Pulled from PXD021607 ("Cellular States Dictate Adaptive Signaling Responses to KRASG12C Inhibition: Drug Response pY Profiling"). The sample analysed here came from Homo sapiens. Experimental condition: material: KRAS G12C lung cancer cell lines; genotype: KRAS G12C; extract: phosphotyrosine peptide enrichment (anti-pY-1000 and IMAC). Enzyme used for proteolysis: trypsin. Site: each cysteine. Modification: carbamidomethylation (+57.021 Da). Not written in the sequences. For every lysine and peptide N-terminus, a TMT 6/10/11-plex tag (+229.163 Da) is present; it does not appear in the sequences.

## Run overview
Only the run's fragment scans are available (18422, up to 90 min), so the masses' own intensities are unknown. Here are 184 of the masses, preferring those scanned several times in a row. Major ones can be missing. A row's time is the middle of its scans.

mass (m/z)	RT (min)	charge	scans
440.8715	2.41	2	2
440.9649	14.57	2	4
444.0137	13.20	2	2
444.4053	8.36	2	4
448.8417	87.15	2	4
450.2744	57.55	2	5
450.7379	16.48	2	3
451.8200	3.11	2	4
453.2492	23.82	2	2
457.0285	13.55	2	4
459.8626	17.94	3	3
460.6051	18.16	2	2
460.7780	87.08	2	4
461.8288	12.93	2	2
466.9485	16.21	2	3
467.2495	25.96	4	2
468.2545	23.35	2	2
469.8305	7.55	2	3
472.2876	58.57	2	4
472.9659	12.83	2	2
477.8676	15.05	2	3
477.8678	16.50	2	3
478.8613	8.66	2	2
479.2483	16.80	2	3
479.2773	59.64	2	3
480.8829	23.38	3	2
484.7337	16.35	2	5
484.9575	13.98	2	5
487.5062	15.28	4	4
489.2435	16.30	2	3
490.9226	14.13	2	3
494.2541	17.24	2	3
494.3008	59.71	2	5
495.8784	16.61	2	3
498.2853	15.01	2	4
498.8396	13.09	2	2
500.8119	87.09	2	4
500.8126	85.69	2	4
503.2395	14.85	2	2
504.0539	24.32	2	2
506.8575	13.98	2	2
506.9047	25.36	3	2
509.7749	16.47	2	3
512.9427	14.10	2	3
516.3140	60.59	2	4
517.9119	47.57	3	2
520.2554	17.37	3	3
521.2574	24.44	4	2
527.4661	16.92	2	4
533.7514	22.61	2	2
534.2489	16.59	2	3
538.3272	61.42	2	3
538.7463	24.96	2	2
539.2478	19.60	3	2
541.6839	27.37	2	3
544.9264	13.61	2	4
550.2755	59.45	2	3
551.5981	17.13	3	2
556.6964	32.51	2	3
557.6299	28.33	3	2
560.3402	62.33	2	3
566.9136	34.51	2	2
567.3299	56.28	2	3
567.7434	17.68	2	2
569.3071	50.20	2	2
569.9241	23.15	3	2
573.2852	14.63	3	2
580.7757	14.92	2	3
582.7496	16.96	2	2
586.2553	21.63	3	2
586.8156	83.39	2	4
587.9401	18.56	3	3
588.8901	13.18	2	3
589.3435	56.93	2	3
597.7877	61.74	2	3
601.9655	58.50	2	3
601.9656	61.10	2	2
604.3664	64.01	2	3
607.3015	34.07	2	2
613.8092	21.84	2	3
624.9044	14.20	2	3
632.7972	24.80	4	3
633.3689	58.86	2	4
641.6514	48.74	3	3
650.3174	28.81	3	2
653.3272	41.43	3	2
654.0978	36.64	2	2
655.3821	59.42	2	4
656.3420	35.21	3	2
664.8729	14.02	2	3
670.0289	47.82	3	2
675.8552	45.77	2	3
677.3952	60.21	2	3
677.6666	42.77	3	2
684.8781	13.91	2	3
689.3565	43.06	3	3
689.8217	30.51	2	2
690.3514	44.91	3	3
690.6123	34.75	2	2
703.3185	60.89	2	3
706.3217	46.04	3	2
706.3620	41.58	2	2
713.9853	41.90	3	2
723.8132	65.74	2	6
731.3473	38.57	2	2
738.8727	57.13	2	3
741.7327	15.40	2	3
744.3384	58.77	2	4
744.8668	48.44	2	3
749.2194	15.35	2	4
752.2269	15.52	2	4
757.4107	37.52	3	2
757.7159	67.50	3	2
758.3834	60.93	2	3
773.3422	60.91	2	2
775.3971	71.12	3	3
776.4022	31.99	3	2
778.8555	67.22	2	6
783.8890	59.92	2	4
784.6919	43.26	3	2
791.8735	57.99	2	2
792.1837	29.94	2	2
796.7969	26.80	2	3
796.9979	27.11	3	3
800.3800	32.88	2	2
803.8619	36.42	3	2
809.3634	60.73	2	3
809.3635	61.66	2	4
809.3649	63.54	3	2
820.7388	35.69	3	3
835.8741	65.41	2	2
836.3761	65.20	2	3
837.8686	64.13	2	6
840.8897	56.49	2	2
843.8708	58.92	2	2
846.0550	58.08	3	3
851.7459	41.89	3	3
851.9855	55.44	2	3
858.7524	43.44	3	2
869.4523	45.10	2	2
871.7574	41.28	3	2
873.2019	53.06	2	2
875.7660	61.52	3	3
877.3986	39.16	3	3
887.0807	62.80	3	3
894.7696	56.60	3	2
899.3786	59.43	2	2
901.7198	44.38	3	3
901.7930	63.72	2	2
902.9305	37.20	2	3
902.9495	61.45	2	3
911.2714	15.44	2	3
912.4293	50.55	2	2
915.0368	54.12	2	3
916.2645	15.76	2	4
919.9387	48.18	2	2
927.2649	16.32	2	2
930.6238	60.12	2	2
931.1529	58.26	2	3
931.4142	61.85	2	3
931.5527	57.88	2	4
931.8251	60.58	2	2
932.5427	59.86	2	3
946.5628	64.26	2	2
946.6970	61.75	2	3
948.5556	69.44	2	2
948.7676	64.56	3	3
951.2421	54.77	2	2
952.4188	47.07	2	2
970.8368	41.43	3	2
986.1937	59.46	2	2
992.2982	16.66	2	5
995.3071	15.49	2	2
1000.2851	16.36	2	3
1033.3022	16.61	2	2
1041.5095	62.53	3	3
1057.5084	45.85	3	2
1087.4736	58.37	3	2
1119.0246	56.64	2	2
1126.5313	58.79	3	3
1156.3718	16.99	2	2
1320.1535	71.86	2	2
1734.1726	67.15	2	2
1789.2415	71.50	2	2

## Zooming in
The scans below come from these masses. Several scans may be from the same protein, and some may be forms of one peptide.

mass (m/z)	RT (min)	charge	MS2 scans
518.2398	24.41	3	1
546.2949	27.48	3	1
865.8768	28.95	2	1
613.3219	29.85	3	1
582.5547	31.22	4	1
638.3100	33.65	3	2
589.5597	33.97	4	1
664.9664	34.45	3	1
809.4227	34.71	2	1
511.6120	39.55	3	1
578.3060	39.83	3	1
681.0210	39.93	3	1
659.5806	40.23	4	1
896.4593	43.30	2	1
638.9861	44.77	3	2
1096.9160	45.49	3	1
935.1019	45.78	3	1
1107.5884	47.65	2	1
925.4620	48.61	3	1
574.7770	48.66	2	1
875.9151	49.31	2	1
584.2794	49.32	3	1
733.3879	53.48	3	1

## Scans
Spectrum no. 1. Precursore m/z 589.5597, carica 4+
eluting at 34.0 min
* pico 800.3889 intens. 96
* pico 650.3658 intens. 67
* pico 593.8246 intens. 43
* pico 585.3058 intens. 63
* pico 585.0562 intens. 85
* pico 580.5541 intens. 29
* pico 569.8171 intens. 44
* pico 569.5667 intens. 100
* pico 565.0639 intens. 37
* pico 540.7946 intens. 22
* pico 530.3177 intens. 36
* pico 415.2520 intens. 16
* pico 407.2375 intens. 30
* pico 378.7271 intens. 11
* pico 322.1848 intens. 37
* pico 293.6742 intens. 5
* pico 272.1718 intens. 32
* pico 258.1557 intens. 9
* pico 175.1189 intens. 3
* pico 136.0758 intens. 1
Best candidate: SARPGGLGSSSLY[Phospho]GLGASRPR [70%] / S[Phospho]ARPGGLGSSSLYGLGASRPR [10%] / something else [20%]
Labelled peaks (best match):
Imm-Y	136.08
y_1	175.12
y_4^2+	258.16
y_2	272.17
y_5^2+	293.67
y_6^2+	322.18
y_7^2+	378.73
y_8^2+	407.24
p-98^4+	565.06
p-18^4+	585.06
p-18^4+ 13C	585.31
b_11^2+	593.82
b_12^2+	650.37
b_14^2+	800.39

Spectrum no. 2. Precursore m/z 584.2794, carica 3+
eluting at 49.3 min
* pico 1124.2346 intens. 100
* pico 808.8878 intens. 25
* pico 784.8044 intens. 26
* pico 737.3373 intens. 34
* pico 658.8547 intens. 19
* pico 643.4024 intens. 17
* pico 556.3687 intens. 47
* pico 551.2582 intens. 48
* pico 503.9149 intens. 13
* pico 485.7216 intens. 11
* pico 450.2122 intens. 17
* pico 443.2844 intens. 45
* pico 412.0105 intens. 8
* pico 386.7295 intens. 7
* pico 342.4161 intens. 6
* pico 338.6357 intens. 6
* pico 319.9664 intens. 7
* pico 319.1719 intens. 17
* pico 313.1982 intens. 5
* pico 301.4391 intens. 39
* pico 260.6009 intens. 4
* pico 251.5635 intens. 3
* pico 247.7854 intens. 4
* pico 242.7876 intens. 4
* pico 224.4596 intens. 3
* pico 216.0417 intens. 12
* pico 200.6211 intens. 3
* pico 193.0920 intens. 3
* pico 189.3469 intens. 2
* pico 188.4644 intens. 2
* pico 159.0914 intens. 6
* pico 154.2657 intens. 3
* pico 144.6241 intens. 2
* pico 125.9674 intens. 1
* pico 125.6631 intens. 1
Best candidate: NVLSQY[Phospho]WTMGSR [95%]
Labelled peaks:
Imm-W	159.09
Imm-Y(ph)	216.04
y_3	319.17
b_2	443.28
y_4	450.21
y_5	551.26
b_3	556.37
b_4	643.40
y_6	737.34

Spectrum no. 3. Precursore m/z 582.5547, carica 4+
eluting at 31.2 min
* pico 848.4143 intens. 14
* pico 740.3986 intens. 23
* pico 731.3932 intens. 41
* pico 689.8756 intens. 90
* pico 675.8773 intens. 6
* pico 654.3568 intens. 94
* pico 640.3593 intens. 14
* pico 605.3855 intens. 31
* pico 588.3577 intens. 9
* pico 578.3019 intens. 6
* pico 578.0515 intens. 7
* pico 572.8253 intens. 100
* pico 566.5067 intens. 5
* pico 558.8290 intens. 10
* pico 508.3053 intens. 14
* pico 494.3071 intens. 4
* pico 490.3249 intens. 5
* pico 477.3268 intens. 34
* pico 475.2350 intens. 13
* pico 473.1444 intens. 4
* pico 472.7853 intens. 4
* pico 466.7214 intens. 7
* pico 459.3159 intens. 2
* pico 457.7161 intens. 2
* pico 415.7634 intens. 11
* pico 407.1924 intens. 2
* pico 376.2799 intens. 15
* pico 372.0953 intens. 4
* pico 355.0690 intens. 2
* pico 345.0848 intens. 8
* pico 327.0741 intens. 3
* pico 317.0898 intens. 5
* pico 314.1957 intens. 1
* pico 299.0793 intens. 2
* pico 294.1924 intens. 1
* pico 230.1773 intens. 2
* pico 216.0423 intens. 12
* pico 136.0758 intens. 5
Best candidate: GKADGGAEYATY[Phospho]QTK [98%]
Labelled peaks:
Imm-Y	136.08
Imm-Y(ph)	216.04
y_3-18^2+	294.19
TY[Phospho]-28 internal	317.09
TY[Phospho]-18 internal	327.07
TY[Phospho] internal	345.08
Y[Phospho]Q internal	372.10
y_1	376.28
b_4^2+	415.76
y_2-18	459.32
y_5-17^2+	466.72
b_6^2+	472.79
TY[Phospho]Q internal	473.14
y_5^2+	475.24
y_2	477.33
b_7^2+	508.31
b_8^2+	572.83
p-18^4+	578.05
p-17^4+	578.30
y_3-17	588.36
y_3	605.39
b_9^2+	654.36
b_10^2+	689.88
b_11-18^2+	731.39
b_11^2+	740.40
y_4	848.41

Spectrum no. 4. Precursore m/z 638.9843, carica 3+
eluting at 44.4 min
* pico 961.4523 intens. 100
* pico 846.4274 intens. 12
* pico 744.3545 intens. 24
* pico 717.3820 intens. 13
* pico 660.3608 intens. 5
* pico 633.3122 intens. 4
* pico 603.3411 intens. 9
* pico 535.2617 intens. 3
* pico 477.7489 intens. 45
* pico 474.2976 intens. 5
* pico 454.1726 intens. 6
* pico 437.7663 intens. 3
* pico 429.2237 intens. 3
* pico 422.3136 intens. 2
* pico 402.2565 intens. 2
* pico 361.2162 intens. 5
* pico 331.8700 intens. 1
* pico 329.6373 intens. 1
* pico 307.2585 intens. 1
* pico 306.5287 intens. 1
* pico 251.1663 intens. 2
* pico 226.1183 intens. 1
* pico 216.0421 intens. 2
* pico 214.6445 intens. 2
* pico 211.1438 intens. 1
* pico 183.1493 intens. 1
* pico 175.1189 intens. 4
Best candidate: MLEGGEDPLY[Phospho]VARR [99%]
Labelled peaks:
y_1	175.12
PL-28 internal	183.15
PL internal	211.14
Imm-Y(ph)	216.04
y_4^2+	251.17
b_1	361.22
y_3	402.26
y_6^2+	429.22
PLY[Phospho] internal	454.17
b_2	474.30
y_7^2+	477.75
y_8^2+	535.26
b_3	603.34
p-17^3+	633.31
b_4	660.36
b_5	717.38
y_5	744.35
b_6	846.43
b_7	961.45

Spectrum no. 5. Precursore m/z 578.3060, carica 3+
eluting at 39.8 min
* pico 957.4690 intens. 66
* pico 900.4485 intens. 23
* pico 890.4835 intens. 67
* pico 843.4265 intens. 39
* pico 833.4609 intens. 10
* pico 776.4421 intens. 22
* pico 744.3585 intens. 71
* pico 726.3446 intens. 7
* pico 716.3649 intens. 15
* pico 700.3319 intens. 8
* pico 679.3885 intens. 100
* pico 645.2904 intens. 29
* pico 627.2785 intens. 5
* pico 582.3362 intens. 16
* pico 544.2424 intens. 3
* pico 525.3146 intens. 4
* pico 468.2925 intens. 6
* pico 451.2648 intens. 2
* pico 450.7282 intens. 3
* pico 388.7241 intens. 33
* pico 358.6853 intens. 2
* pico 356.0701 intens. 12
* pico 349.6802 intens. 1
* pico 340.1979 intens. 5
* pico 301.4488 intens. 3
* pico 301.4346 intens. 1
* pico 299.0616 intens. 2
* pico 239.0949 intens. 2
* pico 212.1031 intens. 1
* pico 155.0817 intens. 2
Best candidate: AY[Phospho]TVVGGPPGGPPVR [98%]
Labelled peaks:
GP internal	155.08
GGP internal	212.10
y_7^2+	340.20
y_8^2+	388.72
y_4-17	451.26
y_4	468.29
y_5	525.31
b_2	544.24
y_6	582.34
b_3-18	627.28
b_3	645.29
y_7	679.39
b_4-18	726.34
b_4	744.36
y_8	776.44
y_9	833.46
b_5	843.43
y_10	890.48
b_6	900.45
b_7	957.47

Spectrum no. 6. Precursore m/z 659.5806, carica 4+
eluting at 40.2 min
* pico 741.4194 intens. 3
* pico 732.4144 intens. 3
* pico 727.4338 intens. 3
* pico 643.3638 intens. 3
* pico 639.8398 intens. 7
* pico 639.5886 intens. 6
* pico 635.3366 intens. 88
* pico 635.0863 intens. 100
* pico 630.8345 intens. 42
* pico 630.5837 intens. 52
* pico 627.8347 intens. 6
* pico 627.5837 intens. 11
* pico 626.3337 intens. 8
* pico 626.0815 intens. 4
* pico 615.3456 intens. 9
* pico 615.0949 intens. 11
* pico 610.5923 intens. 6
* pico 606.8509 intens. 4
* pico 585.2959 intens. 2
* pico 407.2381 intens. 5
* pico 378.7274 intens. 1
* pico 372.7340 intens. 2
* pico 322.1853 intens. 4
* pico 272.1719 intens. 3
Best candidate: LSSARPGGLGSSS[Phospho]LY[Phospho]GLGASRPR [40%] / LSSARPGGLGSS[Phospho]SLY[Phospho]GLGASRPR [30%] / LSSARPGGLGS[Phospho]SSLY[Phospho]GLGASRPR [10%] / something else [20%]
Labelled peaks (best match):
y_2	272.17
y_6^2+	322.19
b_5^2+	372.73
y_7^2+	378.73
y_8^2+	407.24
y_10^2+	585.30
b_11^2+	606.85
y_6-17	626.33
p-98^4+	635.09
p-98^4+ 13C	635.34
y_6	643.36
b_5-17	727.43
b_14-98^2+	741.42

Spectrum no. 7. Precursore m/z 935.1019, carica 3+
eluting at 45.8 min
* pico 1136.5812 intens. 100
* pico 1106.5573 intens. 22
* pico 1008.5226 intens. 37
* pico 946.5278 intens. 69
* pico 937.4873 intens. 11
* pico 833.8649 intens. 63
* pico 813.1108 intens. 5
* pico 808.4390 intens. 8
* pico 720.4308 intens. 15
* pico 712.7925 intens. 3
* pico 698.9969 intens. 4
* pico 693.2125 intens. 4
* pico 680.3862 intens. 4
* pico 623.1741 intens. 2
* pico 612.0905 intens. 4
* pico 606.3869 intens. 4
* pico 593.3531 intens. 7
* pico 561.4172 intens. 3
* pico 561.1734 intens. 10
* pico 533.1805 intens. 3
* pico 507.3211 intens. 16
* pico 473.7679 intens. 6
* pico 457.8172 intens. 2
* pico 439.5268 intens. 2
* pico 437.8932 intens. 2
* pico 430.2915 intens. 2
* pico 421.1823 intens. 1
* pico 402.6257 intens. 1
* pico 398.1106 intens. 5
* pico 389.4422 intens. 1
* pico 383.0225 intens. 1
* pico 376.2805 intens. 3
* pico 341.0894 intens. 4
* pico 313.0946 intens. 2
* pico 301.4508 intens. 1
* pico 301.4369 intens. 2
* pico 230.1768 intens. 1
Best candidate: TVYSQEAQPY[Phospho]GYCPENVMK via the M+1 peak [75%] / TVYSQEAQPYGY[Phospho]CPENVMK via the M+1 peak [20%]
Labelled peaks (best match):
PY[Phospho]-28 internal	313.09
PY[Phospho] internal	341.09
y_1	376.28
PY[Phospho]G internal	398.11
b_2	430.29
y_6^2+	473.77
y_2	507.32
PY[Phospho]GY internal	561.17
b_3	593.35
y_3	606.39
b_4	680.39
y_4	720.43
b_5	808.44
y_11^2+	833.86
b_6	937.49
y_6	946.53
b_7	1008.52
y_7	1106.56
b_8	1136.58

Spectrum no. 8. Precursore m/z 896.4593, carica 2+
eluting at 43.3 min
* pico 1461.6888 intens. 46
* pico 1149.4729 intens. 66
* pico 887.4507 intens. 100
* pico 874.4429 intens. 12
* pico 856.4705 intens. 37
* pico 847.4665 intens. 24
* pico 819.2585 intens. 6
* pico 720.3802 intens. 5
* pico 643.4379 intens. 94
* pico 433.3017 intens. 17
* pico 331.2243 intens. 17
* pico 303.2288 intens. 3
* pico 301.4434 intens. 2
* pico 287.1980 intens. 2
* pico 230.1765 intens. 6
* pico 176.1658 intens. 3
Best candidate: TPYEAY[Phospho]DPIGK [90%]
Labelled peaks:
a_1	303.23
b_1	331.22
y_2	433.30
y_4	643.44
b_4	720.38
PYEAY[Phospho]D internal	819.26
p-98^2+	847.47
p-18^2+	887.45
b_7	1149.47
y_10	1461.69

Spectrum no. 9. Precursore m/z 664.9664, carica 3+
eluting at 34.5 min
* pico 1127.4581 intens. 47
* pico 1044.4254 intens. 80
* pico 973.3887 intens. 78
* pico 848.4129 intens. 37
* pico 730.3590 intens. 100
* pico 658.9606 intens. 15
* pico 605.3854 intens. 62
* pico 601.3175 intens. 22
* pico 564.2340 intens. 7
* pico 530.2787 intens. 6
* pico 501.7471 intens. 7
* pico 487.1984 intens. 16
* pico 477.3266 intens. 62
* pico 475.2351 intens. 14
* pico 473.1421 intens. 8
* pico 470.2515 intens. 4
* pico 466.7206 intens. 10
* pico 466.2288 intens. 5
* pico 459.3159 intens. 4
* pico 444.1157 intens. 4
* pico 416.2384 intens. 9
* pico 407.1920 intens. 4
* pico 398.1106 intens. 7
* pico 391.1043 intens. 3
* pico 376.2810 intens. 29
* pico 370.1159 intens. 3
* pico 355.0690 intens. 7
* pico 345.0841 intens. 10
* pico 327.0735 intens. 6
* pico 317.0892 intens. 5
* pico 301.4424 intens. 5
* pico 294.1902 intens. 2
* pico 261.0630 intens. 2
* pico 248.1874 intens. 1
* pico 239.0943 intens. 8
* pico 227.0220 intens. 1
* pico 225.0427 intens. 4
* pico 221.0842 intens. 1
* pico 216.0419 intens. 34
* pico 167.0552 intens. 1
Relative to scan 3, the neutral mass is about 334.31 Da lighter. Recurring here: scan 3's y_1, y_2, y_3, y_4 and y_5^2+.
Best candidate: ADGGAEY[Phospho]ATY[Phospho]QTK [98%]
Labelled peaks:
Imm-Y(ph)	216.04
y_3-18^2+	294.19
TY[Phospho]-28 internal	317.09
TY[Phospho]-18 internal	327.07
TY[Phospho] internal	345.08
y_1	376.28
b_2	416.24
AEY[Phospho] internal	444.12
y_2-18	459.32
y_5-18^2+	466.23
y_5-17^2+	466.72
TY[Phospho]Q internal	473.14
y_5^2+	475.24
y_2	477.33
y_6-18^2+	501.75
b_4	530.28
b_5	601.32
y_3	605.39
p-18^3+	658.96
b_6	730.36
y_4	848.41
b_7	973.39
b_8	1044.43
b_9-18	1127.46

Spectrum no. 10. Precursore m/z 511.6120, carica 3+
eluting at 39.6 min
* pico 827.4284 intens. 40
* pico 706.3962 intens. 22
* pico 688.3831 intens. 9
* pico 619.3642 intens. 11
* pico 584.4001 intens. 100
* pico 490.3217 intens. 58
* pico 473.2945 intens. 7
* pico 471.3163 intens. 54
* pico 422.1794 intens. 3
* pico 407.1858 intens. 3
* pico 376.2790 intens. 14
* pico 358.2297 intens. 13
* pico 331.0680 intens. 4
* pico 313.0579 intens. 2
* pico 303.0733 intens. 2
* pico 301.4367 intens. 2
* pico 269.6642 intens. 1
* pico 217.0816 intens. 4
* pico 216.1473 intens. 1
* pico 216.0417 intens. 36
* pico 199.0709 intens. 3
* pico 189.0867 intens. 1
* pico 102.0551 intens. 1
Best candidate: QLLY[Phospho]SENK [99%]
Labelled peaks:
Imm-E	102.06
SE-28 internal	189.09
SE-18 internal	199.07
Imm-Y(ph)	216.04
SE internal	217.08
Y[Phospho]S-28 internal	303.07
Y[Phospho]S-18 internal	313.06
Y[Phospho]S internal	331.07
b_1	358.23
y_1	376.28
b_2	471.32
y_2-17	473.29
y_2	490.32
b_3	584.40
y_3	619.36
y_4-18	688.38
y_4	706.40
b_4	827.43

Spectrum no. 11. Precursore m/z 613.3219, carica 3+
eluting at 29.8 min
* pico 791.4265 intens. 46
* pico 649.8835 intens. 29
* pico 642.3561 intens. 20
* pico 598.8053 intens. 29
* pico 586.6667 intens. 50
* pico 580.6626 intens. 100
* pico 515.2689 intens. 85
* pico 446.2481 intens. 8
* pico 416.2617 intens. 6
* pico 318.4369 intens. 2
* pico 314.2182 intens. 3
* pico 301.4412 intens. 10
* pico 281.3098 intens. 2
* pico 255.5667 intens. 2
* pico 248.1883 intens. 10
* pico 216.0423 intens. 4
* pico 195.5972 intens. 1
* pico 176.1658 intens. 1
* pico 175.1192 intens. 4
Best candidate: SES[Phospho]PKEPEQLR [80%] / something else [20%]
Labelled peaks:
y_1	175.12
y_3	416.26
b_2	446.25
b_3-98	515.27
p-98^3+	580.66
b_6^2+	598.81
y_5	642.36

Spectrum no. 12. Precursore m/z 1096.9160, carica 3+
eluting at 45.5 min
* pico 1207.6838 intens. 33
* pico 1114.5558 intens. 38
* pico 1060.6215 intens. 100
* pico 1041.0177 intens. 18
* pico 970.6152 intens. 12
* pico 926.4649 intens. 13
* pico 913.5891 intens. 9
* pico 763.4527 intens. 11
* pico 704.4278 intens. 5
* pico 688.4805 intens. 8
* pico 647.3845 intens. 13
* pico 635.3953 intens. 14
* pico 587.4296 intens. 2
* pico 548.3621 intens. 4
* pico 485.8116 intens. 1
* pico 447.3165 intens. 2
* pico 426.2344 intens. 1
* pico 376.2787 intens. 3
Best candidate: KTPQGPPEIY[Phospho]SDTQFPSLQSTAK via the M+1 peak [90%] / KTPQGPPEIYS[Phospho]DTQFPSLQSTAK via the M+1 peak [5%]
Labelled peaks (best match):
y_1	376.28
PSLQ internal	426.23
y_2	447.32
b_5^2+	485.81
y_3	548.36
b_1	587.43
y_4	635.40
b_8^2+	647.38
b_2	688.48
y_5	763.45
b_4	913.59
b_12^2+	926.46
b_5	970.62
b_14^2+	1041.02
y_8	1060.62
b_15^2+	1114.56
y_9	1207.68

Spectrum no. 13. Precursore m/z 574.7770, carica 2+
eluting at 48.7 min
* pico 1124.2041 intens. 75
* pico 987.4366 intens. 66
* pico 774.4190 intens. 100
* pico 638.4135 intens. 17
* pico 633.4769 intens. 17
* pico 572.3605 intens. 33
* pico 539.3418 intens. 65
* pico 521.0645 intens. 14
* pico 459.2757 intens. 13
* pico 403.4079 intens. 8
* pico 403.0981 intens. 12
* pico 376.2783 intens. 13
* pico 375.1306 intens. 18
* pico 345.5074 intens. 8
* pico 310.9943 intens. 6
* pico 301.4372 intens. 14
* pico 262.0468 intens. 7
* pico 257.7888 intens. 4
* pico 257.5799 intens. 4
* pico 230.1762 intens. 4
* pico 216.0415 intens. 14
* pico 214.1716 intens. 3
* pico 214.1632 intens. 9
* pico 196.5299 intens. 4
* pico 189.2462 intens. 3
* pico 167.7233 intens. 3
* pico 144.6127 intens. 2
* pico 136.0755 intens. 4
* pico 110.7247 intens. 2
Best candidate: TAGLSDLY[Phospho] [98%]
Labelled peaks:
Imm-Y	136.08
Imm-Y(ph)	216.04
y_1	262.05
y_2	375.13
b_3	459.28
b_4	572.36
b_6	774.42

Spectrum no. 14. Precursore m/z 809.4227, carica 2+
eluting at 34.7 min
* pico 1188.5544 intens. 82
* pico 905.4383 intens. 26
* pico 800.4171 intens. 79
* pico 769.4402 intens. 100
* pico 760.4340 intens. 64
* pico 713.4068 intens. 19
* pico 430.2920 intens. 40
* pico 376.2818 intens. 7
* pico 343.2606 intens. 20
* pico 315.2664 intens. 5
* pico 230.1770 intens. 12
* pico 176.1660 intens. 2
Best candidate: LSPGESAY[Phospho]QK [90%]
Labelled peaks:
a_1	315.27
b_1	343.26
y_1	376.28
b_2	430.29
b_5	713.41
p-98^2+	760.43
p-18^2+	800.42
y_5	905.44
y_8	1188.55

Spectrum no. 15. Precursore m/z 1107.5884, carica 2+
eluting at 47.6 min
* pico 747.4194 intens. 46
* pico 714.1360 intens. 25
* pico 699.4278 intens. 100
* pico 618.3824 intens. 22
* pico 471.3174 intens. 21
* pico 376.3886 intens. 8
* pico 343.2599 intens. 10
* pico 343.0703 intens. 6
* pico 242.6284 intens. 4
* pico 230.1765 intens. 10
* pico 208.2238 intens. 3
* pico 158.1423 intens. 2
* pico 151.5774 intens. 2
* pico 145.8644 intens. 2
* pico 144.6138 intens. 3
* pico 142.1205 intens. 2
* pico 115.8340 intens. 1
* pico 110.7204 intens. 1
Best candidate: LQLDNQY[Phospho]AVLENQK [90%]
Labelled peaks:
b_1	343.26
b_2	471.32
y_3	618.38
b_4	699.43
y_4	747.42

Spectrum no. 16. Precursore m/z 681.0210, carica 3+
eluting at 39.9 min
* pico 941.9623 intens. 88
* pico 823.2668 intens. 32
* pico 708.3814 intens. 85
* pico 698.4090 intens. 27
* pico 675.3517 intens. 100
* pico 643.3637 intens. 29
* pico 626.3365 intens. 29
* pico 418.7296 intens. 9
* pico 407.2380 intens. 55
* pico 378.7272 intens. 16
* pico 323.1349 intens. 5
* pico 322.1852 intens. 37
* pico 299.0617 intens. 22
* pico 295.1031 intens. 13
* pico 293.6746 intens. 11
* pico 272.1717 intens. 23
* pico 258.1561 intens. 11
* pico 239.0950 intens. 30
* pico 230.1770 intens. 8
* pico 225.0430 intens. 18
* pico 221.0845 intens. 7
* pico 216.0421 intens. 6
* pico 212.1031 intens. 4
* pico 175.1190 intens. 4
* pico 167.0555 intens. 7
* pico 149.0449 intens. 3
Best candidate: PGGLGSSSLY[Phospho]GLGASRPR [40%] / PGGLGSSS[Phospho]LYGLGASRPR [25%] / PGGLGSS[Phospho]SLYGLGASRPR [20%] / something else [15%]
Labelled peaks (best match):
y_1	175.12
Imm-Y(ph)	216.04
y_4^2+	258.16
y_2	272.17
y_5^2+	293.67
y_6^2+	322.19
y_7^2+	378.73
y_8^2+	407.24
y_6-17	626.34
y_6	643.36
b_6	698.41

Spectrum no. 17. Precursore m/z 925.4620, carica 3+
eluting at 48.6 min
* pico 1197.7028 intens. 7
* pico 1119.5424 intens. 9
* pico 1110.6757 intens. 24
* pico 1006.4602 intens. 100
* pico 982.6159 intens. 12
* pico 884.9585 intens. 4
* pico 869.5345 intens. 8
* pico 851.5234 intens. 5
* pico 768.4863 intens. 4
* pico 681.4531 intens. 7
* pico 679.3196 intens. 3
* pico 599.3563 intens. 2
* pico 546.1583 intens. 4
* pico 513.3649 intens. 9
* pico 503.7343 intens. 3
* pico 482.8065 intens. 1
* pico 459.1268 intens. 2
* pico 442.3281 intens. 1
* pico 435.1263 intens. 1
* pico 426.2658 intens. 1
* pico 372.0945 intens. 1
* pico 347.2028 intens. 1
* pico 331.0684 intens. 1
Best candidate: VLAPASTLQSSY[Phospho]QIPTENSMTAR [80%] / VLAPASTLQSS[Phospho]YQIPTENSMTAR [20%]
Labelled peaks (best match):
SY[Phospho] internal	331.07
y_3	347.20
Y[Phospho]Q internal	372.09
b_2	442.33
SY[Phospho]Q internal	459.13
y_9^2+	503.73
b_3	513.36
QSSY[Phospho] internal	546.16
y_6	679.32
b_5	681.45
b_6	768.49
b_7-18	851.52
b_7	869.53
b_8	982.62
y_9	1006.46
b_9	1110.68
y_10	1119.54
b_10	1197.70

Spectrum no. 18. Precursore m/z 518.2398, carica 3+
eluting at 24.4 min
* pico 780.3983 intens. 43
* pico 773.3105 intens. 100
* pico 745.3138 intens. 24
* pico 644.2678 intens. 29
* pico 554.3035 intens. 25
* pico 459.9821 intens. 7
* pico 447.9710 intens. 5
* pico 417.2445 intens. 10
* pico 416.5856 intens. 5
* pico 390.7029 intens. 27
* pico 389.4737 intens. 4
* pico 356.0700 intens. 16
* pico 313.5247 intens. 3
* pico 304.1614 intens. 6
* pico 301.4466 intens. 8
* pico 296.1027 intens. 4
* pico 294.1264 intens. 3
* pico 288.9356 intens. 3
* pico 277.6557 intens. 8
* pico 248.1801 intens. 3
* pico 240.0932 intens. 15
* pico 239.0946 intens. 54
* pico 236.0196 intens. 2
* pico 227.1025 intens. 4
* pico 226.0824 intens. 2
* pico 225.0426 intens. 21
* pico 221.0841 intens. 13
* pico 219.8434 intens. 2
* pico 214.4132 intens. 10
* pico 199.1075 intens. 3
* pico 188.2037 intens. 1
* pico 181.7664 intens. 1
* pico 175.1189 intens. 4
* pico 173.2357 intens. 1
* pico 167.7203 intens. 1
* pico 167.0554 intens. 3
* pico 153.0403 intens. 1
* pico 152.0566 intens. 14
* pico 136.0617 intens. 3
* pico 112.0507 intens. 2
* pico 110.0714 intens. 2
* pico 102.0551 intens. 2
Best candidate: Y[Phospho]NGEPEHIER [99%]
Labelled peaks:
Imm-E	102.06
Imm-H	110.07
y_1	175.12
EP-28 internal	199.11
EP internal	227.10
y_4^2+	277.66
y_2	304.16
y_6^2+	390.70
y_3	417.24
y_4	554.30
b_3	644.27
a_4	745.31
b_4	773.31
y_6	780.40

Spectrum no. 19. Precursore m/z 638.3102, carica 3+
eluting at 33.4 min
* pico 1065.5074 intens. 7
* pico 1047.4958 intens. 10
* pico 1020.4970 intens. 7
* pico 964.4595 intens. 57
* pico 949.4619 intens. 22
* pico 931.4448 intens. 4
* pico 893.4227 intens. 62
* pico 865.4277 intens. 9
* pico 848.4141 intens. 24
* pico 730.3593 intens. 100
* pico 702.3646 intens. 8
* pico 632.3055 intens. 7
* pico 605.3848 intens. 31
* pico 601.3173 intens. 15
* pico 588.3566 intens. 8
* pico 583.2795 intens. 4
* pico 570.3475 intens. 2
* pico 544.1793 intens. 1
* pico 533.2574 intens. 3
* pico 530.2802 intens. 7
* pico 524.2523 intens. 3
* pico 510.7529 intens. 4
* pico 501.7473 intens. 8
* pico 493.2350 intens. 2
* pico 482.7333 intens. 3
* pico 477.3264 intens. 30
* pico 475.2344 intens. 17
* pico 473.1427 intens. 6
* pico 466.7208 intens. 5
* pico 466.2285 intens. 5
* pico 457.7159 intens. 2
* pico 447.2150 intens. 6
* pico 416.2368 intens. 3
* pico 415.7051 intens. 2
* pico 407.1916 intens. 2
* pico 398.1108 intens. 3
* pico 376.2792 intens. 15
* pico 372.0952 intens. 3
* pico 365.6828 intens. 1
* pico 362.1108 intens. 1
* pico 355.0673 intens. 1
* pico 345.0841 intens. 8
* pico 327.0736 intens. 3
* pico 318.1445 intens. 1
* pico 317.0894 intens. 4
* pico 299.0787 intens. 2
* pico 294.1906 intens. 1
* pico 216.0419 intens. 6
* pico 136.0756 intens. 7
Against scan 9, the neutral mass is about 79.97 Da lighter. Recurring here: that scan's b_4, b_5, b_6, y_1, y_2, y_3, y_4 and y_5^2+. Shifted by that mass: that scan's b_7 to 893.42, b_8 to 964.46.
Best candidate: ADGGAEYATY[Phospho]QTK [99%]
Labelled peaks:
Imm-Y	136.08
Imm-Y(ph)	216.04
y_3-18^2+	294.19
TY[Phospho]-28 internal	317.09
TY[Phospho]-18 internal	327.07
TY[Phospho] internal	345.08
Y[Phospho]Q internal	372.10
y_1	376.28
y_4-18^2+	415.71
b_2	416.24
y_5-18^2+	466.23
y_5-17^2+	466.72
TY[Phospho]Q internal	473.14
y_5^2+	475.23
y_2	477.33
y_6-18^2+	501.75
y_6^2+	510.75
b_4	530.28
ATY[Phospho]Q internal	544.18
y_7-18^2+	583.28
y_3-17	588.36
b_5	601.32
y_3	605.38
p-18^3+	632.31
a_6	702.36
b_6	730.36
y_4	848.41
a_7	865.43
b_7	893.42
y_5-18	931.44
y_5	949.46
b_8	964.46
y_6	1020.50
b_9-18	1047.50
b_9	1065.51

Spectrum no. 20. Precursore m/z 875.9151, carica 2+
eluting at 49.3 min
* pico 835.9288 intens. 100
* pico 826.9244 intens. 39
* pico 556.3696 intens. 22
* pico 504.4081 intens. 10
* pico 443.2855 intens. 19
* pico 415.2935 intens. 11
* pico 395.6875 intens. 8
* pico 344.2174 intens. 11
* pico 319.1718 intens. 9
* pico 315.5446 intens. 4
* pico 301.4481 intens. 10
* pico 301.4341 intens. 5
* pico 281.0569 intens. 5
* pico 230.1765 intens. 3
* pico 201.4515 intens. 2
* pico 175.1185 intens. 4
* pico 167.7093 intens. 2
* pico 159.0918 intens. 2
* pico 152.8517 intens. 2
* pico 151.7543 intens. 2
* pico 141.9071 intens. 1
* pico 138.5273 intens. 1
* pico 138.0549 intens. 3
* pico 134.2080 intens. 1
Same neutral mass as scan 2, in a different charge state and at about the same time. The peaks in common include scan 2's b_2, b_3 and y_3.
Best candidate: NVLSQY[Phospho]WTMGSR [75%] / NVLS[Phospho]QYWTMGSR [10%] / NVLSQYWT[Phospho]MGSR [5%]
Labelled peaks (best match):
Imm-W	159.09
y_1	175.12
y_3	319.17
b_1	344.22
a_2	415.29
b_2	443.29
b_3	556.37
p-98^2+	826.92

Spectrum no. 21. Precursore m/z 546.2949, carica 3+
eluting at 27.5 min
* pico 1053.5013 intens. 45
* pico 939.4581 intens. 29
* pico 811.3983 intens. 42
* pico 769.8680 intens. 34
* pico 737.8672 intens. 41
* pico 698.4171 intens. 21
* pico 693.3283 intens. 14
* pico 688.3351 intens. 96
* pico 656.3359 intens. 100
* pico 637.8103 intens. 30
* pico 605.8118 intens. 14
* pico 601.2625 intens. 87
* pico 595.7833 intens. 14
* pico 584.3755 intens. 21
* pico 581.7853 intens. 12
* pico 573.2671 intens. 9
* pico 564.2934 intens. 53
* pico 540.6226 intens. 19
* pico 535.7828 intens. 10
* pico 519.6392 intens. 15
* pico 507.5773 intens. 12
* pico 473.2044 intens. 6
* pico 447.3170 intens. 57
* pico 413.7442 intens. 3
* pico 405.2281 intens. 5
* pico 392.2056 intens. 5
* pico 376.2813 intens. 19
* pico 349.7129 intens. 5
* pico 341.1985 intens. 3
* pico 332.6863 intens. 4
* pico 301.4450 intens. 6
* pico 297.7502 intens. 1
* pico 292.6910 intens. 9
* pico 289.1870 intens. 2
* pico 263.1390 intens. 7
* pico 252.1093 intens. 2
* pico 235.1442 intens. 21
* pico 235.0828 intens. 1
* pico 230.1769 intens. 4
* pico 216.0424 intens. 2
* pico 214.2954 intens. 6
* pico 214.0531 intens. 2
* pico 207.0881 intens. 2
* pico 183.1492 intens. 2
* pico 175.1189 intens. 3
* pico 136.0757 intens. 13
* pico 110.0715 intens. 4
Best candidate: Y[Phospho]QPLQNHAK [99%]
Labelled peaks:
Imm-H	110.07
Imm-Y	136.08
Imm-Y(ph)	216.04
NH internal	252.11
y_3^2+	292.69
y_4-17^2+	341.20
y_4^2+	349.71
y_1	376.28
y_5-17^2+	405.23
y_5^2+	413.74
y_2	447.32
b_1	473.20
p-17^3+	540.62
a_2	573.27
y_3	584.38
b_7^2+	595.78
b_2	601.26
y_4	698.42
b_4	811.40
b_5	939.46
b_6	1053.50

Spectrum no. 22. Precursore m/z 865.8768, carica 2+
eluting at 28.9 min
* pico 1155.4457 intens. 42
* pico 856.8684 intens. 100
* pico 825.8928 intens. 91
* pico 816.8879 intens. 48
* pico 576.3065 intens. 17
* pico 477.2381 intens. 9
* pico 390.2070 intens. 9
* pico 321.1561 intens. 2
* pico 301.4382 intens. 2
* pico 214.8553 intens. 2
Best candidate: CSVGTY[Phospho]NSSGAYR [60%] / CSVGTYNSSGAY[Phospho]R [25%] / something else [15%]
Labelled peaks (best match):
y_2-17	321.16
b_1	390.21
b_2	477.24
b_3	576.31
p-98^2+	816.89
p-18^2+	856.87
y_10	1155.45

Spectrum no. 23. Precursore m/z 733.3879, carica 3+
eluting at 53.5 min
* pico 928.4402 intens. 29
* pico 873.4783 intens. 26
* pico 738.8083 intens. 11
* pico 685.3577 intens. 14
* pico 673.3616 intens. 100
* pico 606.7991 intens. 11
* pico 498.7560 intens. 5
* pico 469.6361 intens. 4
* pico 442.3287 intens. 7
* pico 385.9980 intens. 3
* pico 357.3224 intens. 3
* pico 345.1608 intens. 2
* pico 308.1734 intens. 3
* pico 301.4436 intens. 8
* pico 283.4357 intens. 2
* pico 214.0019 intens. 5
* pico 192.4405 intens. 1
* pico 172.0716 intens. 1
Best candidate: LVY[Phospho]ENINGLSIPSASGVR [90%]
Labelled peaks:
NG internal	172.07
b_2	442.33
y_7	673.36
b_3	685.36
y_9	873.48
b_5	928.44

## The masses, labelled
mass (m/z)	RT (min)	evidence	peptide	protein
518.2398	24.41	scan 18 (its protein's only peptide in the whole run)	Y[Phospho]NGEPEHIER	LBR (rests on one peptide)
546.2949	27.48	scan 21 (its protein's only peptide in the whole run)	Y[Phospho]QPLQNHAK	L1RE1 (rests on one peptide)
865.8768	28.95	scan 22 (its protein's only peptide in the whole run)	CSVGTY[Phospho]NSSGAYR (site uncertain)	MYO10 (rests on one peptide)
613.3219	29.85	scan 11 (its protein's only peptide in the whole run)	SES[Phospho]PKEPEQLR (uncertain)	HNRNPA1 (or a close relative), if the peptide is right (rests on one peptide)
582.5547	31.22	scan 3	GKADGGAEYATY[Phospho]QTK	CD46 (or a close relative)
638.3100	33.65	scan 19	ADGGAEYATY[Phospho]QTK	CD46 (or a close relative)
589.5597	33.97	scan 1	SARPGGLGSSSLY[Phospho]GLGASRPR (uncertain)	KRT7 (or a close relative), if the peptide is right
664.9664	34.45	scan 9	ADGGAEY[Phospho]ATY[Phospho]QTK	CD46 (or a close relative)
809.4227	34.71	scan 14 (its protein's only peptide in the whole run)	LSPGESAY[Phospho]QK	PPP1R18 (rests on one peptide)
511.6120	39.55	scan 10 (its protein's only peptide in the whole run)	QLLY[Phospho]SENK	FRK (rests on one peptide)
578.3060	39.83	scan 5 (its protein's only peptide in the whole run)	AY[Phospho]TVVGGPPGGPPVR	DVL1P1 (or a close relative) (rests on one peptide)
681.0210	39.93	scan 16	PGGLGSSSLY[Phospho]GLGASRPR (site uncertain)	KRT7 (or a close relative)
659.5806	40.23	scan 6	LSSARPGGLGSSS[Phospho]LY[Phospho]GLGASRPR (site uncertain)	KRT7 (or a close relative)
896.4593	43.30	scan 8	TPYEAY[Phospho]DPIGK	KIRREL1
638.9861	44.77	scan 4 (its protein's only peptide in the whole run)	MLEGGEDPLY[Phospho]VARR	WRNIP1 (rests on one peptide)
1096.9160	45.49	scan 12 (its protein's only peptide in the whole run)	KTPQGPPEIY[Phospho]SDTQFPSLQSTAK via the M+1 peak (site uncertain)	CDV3 (rests on one peptide)
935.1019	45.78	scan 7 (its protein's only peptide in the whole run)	TVYSQEAQPY[Phospho]GYCPENVMK via the M+1 peak (site uncertain)	PATJ (rests on one peptide)
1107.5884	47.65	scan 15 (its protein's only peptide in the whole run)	LQLDNQY[Phospho]AVLENQK	CDV3 (rests on one peptide)
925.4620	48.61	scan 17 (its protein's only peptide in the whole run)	VLAPASTLQSSY[Phospho]QIPTENSMTAR (site uncertain)	DSG2 (rests on one peptide)
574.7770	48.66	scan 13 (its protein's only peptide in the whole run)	TAGLSDLY[Phospho]	TSG101 (rests on one peptide)
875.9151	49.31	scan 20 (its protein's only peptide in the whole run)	NVLSQY[Phospho]WTMGSR (site uncertain)	PTPN3 (rests on one peptide)
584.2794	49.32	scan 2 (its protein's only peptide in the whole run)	NVLSQY[Phospho]WTMGSR	PTPN3 (rests on one peptide)
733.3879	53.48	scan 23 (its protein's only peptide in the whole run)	LVY[Phospho]ENINGLSIPSASGVR	FRS2 (rests on one peptide)

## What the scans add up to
- Scans 3, 9 and 19: 2 peptides of Isoform B of Membrane cofactor protein (CD46, P15529-2). These scans cover residues 376-390 of its 399 residues. Each could also come from a close relative.
- Scans 6 and 16: 2 peptides of Keratin, type II cytoskeletal 7 (KRT7, P08729). These scans cover residues 26-48 of its 469 residues. Scan 1 may belong here too.
- Scans 12 and 15: 2 peptides of Protein CDV3 homolog (CDV3, Q9UKY7). These scans cover residues 181-203 and 238-251 of its 258 residues.